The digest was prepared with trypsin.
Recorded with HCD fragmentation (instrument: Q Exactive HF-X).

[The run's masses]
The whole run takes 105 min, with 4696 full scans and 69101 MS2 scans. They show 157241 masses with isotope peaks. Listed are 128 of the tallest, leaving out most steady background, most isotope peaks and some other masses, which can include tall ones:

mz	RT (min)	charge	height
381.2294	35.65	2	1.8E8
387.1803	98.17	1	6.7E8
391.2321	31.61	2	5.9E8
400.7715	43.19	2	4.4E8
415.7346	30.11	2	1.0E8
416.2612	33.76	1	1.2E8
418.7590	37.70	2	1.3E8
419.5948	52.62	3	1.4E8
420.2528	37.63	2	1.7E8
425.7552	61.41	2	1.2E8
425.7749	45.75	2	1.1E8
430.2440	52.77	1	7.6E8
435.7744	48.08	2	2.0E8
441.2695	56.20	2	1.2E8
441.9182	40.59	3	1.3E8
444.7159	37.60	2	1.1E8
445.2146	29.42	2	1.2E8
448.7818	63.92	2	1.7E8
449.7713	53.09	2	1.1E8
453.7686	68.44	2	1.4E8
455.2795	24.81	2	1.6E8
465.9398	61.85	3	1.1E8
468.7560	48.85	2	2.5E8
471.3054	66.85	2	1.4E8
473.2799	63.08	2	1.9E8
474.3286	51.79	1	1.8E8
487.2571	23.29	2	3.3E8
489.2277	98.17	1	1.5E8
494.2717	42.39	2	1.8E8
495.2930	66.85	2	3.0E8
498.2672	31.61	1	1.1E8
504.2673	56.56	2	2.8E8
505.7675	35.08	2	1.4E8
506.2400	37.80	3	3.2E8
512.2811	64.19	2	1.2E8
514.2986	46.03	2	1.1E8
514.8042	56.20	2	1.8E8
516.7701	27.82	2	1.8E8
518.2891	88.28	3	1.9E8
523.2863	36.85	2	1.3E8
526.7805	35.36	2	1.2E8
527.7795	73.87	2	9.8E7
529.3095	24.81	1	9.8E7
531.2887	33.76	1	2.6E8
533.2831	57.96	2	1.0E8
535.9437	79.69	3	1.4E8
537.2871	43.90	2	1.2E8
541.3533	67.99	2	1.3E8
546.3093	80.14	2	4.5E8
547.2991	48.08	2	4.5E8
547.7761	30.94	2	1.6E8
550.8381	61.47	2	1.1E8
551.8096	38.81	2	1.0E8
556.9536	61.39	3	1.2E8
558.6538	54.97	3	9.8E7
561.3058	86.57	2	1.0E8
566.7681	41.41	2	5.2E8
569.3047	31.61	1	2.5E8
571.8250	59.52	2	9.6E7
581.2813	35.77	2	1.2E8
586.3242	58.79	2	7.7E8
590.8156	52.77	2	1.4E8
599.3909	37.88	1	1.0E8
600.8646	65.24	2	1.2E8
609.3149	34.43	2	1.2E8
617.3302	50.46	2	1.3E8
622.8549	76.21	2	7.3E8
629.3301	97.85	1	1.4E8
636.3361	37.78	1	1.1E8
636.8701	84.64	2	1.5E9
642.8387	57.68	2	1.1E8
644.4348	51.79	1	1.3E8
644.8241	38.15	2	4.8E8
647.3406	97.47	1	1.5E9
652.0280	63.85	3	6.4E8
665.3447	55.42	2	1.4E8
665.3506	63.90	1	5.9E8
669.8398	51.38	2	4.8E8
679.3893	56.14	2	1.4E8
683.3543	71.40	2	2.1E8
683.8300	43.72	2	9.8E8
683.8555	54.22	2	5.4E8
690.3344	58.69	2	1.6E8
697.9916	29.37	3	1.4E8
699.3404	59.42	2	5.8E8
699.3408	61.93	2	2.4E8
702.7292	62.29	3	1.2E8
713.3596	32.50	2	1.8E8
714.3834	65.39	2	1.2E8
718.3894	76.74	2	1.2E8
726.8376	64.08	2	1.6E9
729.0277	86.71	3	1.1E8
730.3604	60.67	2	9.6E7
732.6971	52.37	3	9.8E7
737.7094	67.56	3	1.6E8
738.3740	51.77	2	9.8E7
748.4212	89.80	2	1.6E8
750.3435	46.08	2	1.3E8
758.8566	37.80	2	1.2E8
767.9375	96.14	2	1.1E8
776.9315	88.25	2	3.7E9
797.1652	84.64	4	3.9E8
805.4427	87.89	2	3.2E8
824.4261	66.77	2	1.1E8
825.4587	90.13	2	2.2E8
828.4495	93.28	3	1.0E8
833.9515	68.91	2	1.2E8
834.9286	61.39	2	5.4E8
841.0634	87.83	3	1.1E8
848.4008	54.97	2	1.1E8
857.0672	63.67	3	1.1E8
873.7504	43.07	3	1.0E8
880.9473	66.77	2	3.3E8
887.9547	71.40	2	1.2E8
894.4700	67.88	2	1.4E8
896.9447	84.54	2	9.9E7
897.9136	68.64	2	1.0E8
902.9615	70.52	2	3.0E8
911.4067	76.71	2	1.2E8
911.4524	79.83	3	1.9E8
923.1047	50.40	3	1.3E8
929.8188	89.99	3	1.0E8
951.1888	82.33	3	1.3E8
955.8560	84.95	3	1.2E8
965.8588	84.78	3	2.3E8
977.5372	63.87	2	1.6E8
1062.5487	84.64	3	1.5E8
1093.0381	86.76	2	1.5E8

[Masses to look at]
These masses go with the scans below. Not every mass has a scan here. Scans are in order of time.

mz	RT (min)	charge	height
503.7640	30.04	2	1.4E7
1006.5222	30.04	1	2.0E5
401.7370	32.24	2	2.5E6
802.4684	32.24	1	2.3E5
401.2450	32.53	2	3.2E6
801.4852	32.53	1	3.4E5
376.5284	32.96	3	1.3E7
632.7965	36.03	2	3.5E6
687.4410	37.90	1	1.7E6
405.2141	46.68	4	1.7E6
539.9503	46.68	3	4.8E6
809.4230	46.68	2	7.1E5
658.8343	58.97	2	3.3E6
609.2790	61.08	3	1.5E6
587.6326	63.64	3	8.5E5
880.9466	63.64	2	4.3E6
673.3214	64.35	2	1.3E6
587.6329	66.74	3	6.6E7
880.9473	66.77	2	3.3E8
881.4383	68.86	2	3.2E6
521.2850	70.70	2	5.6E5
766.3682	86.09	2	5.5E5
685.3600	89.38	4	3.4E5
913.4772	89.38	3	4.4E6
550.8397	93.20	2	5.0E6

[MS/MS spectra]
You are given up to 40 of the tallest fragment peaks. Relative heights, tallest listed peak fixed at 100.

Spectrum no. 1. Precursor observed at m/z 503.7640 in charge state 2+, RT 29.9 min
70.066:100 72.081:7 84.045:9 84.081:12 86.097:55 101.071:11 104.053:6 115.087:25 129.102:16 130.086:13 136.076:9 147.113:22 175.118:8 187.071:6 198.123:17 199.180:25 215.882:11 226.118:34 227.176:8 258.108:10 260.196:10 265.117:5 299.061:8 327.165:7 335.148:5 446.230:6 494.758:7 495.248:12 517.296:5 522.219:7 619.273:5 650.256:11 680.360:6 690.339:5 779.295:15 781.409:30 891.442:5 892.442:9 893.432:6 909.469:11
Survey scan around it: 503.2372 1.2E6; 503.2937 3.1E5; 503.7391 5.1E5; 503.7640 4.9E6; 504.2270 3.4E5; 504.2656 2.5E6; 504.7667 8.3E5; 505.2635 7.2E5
Interpretation: PQTYEQIK, confident
Peak assignments:
mz,ion
70.066,imm. P
84.045,imm. E-H2O
84.081,imm. K-NH3
86.097,imm. L/I
101.071,imm. Q
129.102,y1-H2O
130.086,y1-NH3
136.076,imm. Y
147.113,y1
198.123,a2
226.118,b2
258.108,internal EQ
260.196,y2
265.117,internal TY
327.165,b3
446.230,y7-H2O++
494.758,precursor-H2O++
495.248,precursor-NH3++
517.296,y4
522.219,internal QTYE
619.273,b5
680.360,y5
781.409,y6
892.442,y7-NH3
909.469,y7

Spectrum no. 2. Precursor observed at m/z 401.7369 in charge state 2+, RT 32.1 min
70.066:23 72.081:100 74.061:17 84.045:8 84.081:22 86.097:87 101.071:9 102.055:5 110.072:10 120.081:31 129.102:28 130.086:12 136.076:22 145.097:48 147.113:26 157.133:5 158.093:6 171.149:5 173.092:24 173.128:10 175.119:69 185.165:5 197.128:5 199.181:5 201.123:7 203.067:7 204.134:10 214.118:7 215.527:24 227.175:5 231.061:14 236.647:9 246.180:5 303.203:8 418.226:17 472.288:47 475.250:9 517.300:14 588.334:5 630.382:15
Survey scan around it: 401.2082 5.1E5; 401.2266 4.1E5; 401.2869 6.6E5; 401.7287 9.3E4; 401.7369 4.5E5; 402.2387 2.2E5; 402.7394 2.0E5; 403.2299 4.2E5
Interpretation: TAIVN[Deamidated]GVK, confident
Peak assignments:
mz,ion
72.081,imm. V
74.061,a1
84.081,imm. K-NH3
86.097,imm. L/I
129.102,y1-H2O
130.086,y1-NH3
145.097,a2
147.113,y1
173.092,b2
246.180,y2
303.203,y3
418.226,y4
517.300,y5
630.382,y6

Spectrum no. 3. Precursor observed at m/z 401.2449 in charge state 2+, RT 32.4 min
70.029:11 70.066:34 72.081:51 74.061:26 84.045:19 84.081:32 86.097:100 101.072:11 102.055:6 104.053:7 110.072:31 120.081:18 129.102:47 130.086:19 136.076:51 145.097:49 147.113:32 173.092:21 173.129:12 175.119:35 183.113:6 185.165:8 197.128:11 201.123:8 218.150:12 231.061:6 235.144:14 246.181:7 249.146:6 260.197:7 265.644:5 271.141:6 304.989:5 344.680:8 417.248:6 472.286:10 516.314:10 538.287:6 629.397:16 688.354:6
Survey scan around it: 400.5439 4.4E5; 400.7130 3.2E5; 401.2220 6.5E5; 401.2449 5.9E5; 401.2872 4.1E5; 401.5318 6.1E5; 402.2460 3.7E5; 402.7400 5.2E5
Compared with scan 2, the neutral mass is about 0.98 Da lighter. Shared peaks include scan 2's b2, y1 and y2. Moved by the same mass: that scan's y4 to 417.248, y5 to 516.314, y6 to 629.397.
Interpretation: TAIVNGVK, confident
Peak assignments:
mz,ion
72.081,imm. V
74.061,a1
84.081,imm. K-NH3
86.097,imm. L/I
129.102,y1-H2O
130.086,y1-NH3
145.097,a2
147.113,y1
173.092,b2
246.181,y2
271.141,internal VNG
417.248,y4
516.314,y5
629.397,y6

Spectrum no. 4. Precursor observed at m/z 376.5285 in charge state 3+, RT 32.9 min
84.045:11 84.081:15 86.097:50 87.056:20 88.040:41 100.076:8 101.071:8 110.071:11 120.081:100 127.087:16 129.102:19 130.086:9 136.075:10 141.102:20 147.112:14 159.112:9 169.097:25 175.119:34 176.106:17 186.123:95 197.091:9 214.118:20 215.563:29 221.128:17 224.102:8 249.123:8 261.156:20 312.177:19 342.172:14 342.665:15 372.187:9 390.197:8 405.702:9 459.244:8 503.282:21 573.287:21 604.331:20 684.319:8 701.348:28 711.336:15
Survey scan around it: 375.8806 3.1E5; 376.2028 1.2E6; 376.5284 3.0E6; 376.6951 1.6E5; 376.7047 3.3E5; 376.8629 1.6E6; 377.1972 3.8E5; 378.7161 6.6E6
Interpretation: NVNVQNFHR, confident
Peak assignments:
mz,ion
84.045,imm. Q-NH3
87.056,a1
101.071,imm. Q
110.071,imm. H
120.081,imm. F
175.119,y1
186.123,a2
197.091,b2-NH3
214.118,b2
312.177,y2
342.665,y5-NH3++
459.244,y3
573.287,y4
684.319,y5-NH3
701.348,y5

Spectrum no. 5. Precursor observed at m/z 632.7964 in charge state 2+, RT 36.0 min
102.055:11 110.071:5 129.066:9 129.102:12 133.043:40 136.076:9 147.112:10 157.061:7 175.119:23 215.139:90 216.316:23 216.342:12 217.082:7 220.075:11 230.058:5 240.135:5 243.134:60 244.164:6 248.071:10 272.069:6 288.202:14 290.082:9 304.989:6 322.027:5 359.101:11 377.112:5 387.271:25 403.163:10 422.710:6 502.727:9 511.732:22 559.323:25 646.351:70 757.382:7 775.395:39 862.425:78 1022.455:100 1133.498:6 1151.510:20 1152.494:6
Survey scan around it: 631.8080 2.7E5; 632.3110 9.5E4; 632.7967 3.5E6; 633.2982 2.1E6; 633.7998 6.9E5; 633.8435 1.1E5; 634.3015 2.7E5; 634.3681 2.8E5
Interpretation: IEC[Carbamidomethyl]SESGDVIR, confident
Peak assignments:
mz,ion
102.055,imm. E
133.043,imm. C(cam)
175.119,y1
215.139,a2
217.082,internal SE
220.075,internal C[Carbamidomethyl]S-CO
230.058,internal C[Carbamidomethyl]S-H2O
243.134,b2
248.071,internal C[Carbamidomethyl]S
272.069,internal EC[Carbamidomethyl]-H2O
288.202,y2
290.082,internal EC[Carbamidomethyl]
359.101,internal EC[Carbamidomethyl]S-H2O
377.112,internal EC[Carbamidomethyl]S
387.271,y3
403.163,b3
422.710,y8-H2O++
502.727,y9-H2O++
511.732,y9++
559.323,y5
646.351,y6
757.382,y7-H2O
775.395,y7
862.425,y8
1022.455,y9
1133.498,y10-H2O

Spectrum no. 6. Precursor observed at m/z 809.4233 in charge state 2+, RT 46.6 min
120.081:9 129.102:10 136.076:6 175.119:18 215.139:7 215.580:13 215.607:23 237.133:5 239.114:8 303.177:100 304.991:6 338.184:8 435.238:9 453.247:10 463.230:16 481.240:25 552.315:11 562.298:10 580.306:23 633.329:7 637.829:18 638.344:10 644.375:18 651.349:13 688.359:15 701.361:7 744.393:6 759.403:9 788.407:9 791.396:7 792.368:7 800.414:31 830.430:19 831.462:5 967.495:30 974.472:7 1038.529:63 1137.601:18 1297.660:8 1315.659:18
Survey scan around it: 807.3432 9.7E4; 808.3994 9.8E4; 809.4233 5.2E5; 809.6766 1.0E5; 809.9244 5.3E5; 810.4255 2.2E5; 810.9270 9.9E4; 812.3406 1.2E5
Interpretation: ELTHVAHADILDQR, confident
Peak assignments:
mz,ion
175.119,y1
215.139,a2
237.133,internal HV
239.114,internal TH
303.177,y2
338.184,internal THV
453.247,a4
463.230,b4-H2O
481.240,b4
552.315,a5
562.298,b5-H2O
580.306,b5
633.329,b6-H2O
637.829,y11++
644.375,y5
651.349,b6
688.359,y12++
759.403,y6
788.407,b7
800.414,precursor-H2O++
830.430,y7
967.495,y8
974.472,b9
1038.529,y9
1137.601,y10
1297.660,b12-H2O
1315.659,b12

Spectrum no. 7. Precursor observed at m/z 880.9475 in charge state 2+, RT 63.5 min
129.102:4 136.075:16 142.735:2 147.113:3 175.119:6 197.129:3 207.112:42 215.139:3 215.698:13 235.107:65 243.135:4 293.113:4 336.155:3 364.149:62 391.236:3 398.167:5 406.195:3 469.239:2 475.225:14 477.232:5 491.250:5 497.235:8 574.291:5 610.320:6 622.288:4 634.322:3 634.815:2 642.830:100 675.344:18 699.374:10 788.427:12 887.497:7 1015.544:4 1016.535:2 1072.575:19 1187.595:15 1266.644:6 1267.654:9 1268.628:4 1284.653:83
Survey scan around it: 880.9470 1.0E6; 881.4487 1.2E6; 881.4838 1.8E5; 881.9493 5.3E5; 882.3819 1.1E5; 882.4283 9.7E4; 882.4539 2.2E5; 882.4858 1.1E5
Interpretation: AYELPDGQVITVGNER, confident
Peak assignments:
mz,ion
136.075,imm. Y
175.119,y1
197.129,internal IT-H2O
207.112,a2
215.139,internal IT
235.107,b2
243.135,internal EL
293.113,internal YE
336.155,a3
364.149,b3
398.167,internal PDGQ
406.195,internal YEL
475.225,y4
477.232,b4
497.235,internal PDGQV
574.291,b5
610.320,internal PDGQVI
634.322,y12-NH3++
642.830,y12++
675.344,y6
699.374,y13++
788.427,y7
887.497,y8
1015.544,y9
1072.575,y10
1187.595,b11
1266.644,y12-H2O
1267.654,y12-H2O M+1
1284.653,y12

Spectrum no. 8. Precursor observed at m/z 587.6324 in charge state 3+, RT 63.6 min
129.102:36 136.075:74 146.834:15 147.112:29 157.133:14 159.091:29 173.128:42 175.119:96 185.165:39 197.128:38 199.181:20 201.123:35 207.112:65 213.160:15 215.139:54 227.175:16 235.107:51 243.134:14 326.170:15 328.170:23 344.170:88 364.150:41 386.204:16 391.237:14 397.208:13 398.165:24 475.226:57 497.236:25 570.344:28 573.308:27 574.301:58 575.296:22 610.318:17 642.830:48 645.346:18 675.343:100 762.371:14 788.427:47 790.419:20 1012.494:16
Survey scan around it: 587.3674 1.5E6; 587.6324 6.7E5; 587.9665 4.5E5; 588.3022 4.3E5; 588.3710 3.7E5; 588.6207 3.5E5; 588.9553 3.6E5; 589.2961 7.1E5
Same neutral mass as scan 7, in a different charge state and at about the same time. Recurring here: scan 7's b2, b3, y1, y4, y6, y7 and y12++.
Interpretation: AYELPDGQVITVGNER, confident
Peak assignments:
mz,ion
136.075,imm. Y
173.128,internal TV-CO
175.119,y1
185.165,internal VI-CO
197.128,internal IT-H2O
201.123,internal TV
207.112,a2
213.160,internal VI
215.139,internal IT
235.107,b2
243.134,internal EL
326.170,internal LPD
364.150,b3
386.204,y7-NH3++
398.165,internal PDGQ
475.226,y4
497.236,internal PDGQV
610.318,internal PDGQVI
642.830,y12++
675.343,y6
788.427,y7

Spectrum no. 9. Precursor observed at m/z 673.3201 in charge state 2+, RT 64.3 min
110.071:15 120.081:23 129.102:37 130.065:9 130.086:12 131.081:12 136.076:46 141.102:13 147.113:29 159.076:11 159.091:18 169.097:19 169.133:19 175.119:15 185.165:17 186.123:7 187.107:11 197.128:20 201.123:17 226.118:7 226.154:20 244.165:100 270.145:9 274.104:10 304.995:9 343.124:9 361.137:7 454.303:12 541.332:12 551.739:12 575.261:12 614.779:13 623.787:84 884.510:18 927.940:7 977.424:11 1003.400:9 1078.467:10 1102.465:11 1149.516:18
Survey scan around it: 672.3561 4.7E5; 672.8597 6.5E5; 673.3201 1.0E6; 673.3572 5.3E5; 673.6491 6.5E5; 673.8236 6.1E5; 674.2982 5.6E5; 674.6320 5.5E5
Interpretation: VPATC[Carbamidomethyl]HYSWPK, confident
Peak assignments:
mz,ion
110.071,imm. H
129.102,y1-H2O
130.086,y1-NH3
136.076,imm. Y
141.102,internal PA-CO
147.113,y1
159.091,imm. W
169.097,internal PA
169.133,a2
197.128,b2
226.154,y2-H2O
244.165,y2
270.145,internal PAT
551.739,b9++
575.261,y9++
614.779,y10-H2O++
623.787,y10++
977.424,y7
1078.467,y8
1149.516,y9

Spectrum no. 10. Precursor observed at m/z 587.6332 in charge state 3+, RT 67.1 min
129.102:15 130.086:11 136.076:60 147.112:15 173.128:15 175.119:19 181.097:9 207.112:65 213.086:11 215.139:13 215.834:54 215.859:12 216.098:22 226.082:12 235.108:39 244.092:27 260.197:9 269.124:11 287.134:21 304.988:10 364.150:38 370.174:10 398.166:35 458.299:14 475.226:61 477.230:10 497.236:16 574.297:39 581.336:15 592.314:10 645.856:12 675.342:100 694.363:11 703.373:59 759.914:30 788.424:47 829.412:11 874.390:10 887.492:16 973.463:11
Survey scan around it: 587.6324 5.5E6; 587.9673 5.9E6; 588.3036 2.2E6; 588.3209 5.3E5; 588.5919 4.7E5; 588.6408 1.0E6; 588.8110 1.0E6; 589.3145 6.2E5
Same precursor as scan 8, but 4 min later. Shared peaks include scan 8's b2, b3, y1, y4, y6 and y7.
Interpretation: AYELPDGQVITVGNER, confident
Peak assignments:
mz,ion
136.076,imm. Y
175.119,y1
207.112,a2
213.086,internal PD
215.139,internal IT
216.098,internal NE-CO
226.082,internal NE-H2O
235.108,b2
244.092,internal NE
287.134,y2-NH3
364.150,b3
398.166,internal PDGQ
475.226,y4
477.230,b4
497.236,internal PDGQV
675.342,y6
788.424,y7
874.390,b8
887.492,y8
973.463,b9

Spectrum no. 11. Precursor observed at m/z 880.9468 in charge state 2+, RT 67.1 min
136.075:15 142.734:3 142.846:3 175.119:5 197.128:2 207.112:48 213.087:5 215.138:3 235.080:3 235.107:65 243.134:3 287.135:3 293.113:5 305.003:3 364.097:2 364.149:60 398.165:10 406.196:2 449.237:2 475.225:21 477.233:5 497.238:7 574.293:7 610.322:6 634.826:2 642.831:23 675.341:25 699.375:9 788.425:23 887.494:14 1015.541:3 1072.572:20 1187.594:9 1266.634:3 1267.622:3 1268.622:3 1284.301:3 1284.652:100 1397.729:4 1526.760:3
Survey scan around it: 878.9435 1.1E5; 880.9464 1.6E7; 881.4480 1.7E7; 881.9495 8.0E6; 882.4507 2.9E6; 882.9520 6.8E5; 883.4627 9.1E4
Same neutral mass as scan 10, at another charge and at about the same time. Recurring here: that scan's b2, b3, b4, y1, y4, y6, y7 and y8.
Interpretation: AYELPDGQVITVGNER, confident
Peak assignments:
mz,ion
136.075,imm. Y
175.119,y1
197.128,internal IT-H2O
207.112,a2
213.087,internal PD
215.138,internal IT
235.107,b2
243.134,internal EL
287.135,y2-NH3
293.113,internal YE
364.149,b3
398.165,internal PDGQ
406.196,internal YEL
449.237,a4
475.225,y4
477.233,b4
497.238,internal PDGQV
610.322,internal PDGQVI
642.831,y12++
675.341,y6
699.375,y13++
788.425,y7
887.494,y8
1072.572,y10
1187.594,b11
1266.634,y12-H2O
1267.622,y12-NH3
1268.622,y12-NH3 M+1
1284.652,y12
1397.729,y13

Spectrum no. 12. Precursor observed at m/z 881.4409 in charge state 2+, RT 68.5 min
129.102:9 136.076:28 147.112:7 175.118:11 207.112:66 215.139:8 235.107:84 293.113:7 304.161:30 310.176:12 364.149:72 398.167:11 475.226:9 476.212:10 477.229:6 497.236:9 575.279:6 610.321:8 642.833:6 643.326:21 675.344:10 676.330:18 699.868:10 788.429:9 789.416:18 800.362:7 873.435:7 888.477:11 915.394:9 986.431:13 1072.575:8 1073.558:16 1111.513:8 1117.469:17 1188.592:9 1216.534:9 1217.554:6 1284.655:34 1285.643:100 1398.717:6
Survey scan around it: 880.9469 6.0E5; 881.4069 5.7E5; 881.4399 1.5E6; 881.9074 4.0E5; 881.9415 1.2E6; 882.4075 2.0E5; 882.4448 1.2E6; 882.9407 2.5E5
Compared with scan 7, this peptide measures about 0.99 Da heavier. Shared peaks include that scan's b2, b3, b4 and y1. Shifted by that mass: that scan's y4 to 476.212, y6 to 676.330, y7 to 789.416, y8 to 888.477, y10 to 1073.558.
Interpretation: AYELPDGQVITVGN[Deamidated]ER, confident
Peak assignments:
mz,ion
136.076,imm. Y
175.118,y1
207.112,a2
215.139,internal IT
235.107,b2
293.113,internal YE
304.161,y2
364.149,b3
398.167,internal PDGQ
476.212,y4
477.229,b4
497.236,internal PDGQV
575.279,y5
610.321,internal PDGQVI
643.326,y12++
676.330,y6
699.868,y13++
789.416,y7
888.477,y8
1073.558,y10
1188.592,y11
1285.643,y12
1398.717,y13

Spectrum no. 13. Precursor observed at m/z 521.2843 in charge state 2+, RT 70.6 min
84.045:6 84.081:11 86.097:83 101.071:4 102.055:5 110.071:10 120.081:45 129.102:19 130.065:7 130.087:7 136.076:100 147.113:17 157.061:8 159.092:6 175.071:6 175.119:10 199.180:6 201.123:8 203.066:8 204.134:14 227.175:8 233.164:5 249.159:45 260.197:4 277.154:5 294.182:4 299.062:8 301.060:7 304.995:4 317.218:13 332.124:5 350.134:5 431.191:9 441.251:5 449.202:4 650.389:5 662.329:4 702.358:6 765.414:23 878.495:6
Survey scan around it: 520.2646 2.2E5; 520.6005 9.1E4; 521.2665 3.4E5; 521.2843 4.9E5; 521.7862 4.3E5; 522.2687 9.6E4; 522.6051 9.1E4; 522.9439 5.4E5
Interpretation: YLDFSVIGK, confident
Peak assignments:
mz,ion
84.081,imm. K-NH3
86.097,imm. L/I
120.081,imm. F
129.102,y1-H2O
130.087,y1-NH3
136.076,imm. Y
147.113,y1
204.134,y2
249.159,a2
277.154,b2
317.218,y3
332.124,internal DFS-H2O
350.134,internal DFS
449.202,internal DFSV
650.389,y6
765.414,y7
878.495,y8

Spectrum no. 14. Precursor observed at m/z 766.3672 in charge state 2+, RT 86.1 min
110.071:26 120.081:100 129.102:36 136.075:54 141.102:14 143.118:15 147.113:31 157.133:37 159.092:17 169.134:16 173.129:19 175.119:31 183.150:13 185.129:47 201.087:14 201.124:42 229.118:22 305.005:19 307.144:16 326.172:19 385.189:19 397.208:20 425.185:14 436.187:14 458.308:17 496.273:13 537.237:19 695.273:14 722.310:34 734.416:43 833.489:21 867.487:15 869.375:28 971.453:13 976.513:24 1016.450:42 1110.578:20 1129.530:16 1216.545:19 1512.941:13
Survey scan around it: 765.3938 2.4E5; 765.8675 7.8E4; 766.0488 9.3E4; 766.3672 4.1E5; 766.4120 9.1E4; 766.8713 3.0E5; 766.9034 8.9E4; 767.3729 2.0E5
Interpretation: ALMSLFFGQTEC[Carbamidomethyl]K, confident
Peak assignments:
mz,ion
120.081,imm. F
129.102,y1-H2O
147.113,y1
157.133,a2
173.129,internal SL-CO
185.129,b2
201.124,internal SL
307.144,y2
385.189,b4-H2O
436.187,y3
537.237,y4
722.310,y6
869.375,y7
1016.450,y8
1129.530,y9
1216.545,y10

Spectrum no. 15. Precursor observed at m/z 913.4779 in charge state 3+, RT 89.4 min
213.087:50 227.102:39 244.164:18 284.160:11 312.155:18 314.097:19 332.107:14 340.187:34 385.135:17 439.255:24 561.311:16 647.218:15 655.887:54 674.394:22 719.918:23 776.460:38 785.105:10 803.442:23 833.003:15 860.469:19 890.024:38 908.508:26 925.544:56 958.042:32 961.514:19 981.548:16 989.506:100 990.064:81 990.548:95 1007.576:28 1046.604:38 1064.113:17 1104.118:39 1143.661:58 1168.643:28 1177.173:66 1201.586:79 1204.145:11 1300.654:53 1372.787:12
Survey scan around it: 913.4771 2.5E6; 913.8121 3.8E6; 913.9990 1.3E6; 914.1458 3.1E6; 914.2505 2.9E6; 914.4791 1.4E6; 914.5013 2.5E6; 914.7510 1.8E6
Interpretation: DDTAEDIEANLLQPAGVQLRPAVFR, fairly confident
Peak assignments:
mz,ion
314.097,b3-H2O
332.107,b3
385.135,b4-H2O
647.218,b6
655.887,y12++
719.918,y13++
776.460,y14++
833.003,y15++
890.024,y16++
925.544,y17++
981.548,y18-NH3++
990.064,y18++
1046.604,y19++
1104.118,y20++
1168.643,y21++

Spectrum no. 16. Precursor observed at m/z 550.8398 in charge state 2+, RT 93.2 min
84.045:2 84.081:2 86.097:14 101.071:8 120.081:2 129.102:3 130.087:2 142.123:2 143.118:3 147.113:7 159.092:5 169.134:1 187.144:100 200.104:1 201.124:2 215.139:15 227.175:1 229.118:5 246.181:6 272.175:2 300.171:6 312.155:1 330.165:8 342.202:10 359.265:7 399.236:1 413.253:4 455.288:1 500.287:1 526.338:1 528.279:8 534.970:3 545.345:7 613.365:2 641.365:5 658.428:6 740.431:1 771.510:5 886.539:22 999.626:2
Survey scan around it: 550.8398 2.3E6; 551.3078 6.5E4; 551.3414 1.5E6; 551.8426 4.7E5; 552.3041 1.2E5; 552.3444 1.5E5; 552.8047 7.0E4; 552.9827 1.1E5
Interpretation: TLDLLWLVK, confident
Peak assignments:
mz,ion
84.081,imm. K-NH3
86.097,imm. L/I
129.102,y1-H2O
130.087,y1-NH3
147.113,y1
159.092,imm. W
187.144,a2
201.124,internal LD-CO
215.139,b2
227.175,internal LL
229.118,internal LD
246.181,y2
272.175,internal LW-CO
300.171,internal LW
312.155,b3-H2O
330.165,b3
342.202,internal LDL
359.265,y3
399.236,internal WLV
413.253,internal LLW
455.288,internal LDLL
526.338,internal LLWL
528.279,internal DLLW
545.345,y4
658.428,y5
771.510,y6
886.539,y7
999.626,y8

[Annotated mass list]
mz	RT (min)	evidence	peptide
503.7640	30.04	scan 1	PQTYEQIK
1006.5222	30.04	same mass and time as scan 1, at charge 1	PQTYEQIK
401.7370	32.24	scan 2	TAIVN[Deamidated]GVK
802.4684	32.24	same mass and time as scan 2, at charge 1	TAIVN[Deamidated]GVK
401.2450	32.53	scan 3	TAIVNGVK
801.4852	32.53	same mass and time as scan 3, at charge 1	TAIVNGVK
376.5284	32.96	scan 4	NVNVQNFHR
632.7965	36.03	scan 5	IEC[Carbamidomethyl]SESGDVIR
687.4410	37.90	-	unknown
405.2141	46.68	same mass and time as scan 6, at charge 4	ELTHVAHADILDQR
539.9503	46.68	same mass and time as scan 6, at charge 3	ELTHVAHADILDQR
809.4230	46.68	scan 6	ELTHVAHADILDQR
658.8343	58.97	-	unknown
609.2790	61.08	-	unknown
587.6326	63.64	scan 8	AYELPDGQVITVGNER
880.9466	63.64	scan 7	AYELPDGQVITVGNER
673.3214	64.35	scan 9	VPATC[Carbamidomethyl]HYSWPK
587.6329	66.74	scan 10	AYELPDGQVITVGNER
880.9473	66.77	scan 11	AYELPDGQVITVGNER
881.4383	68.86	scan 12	AYELPDGQVITVGN[Deamidated]ER
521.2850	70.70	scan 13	YLDFSVIGK
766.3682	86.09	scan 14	ALMSLFFGQTEC[Carbamidomethyl]K
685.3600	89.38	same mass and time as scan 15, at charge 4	DDTAEDIEANLLQPAGVQLRPAVFR
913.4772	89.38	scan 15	DDTAEDIEANLLQPAGVQLRPAVFR
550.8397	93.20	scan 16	TLDLLWLVK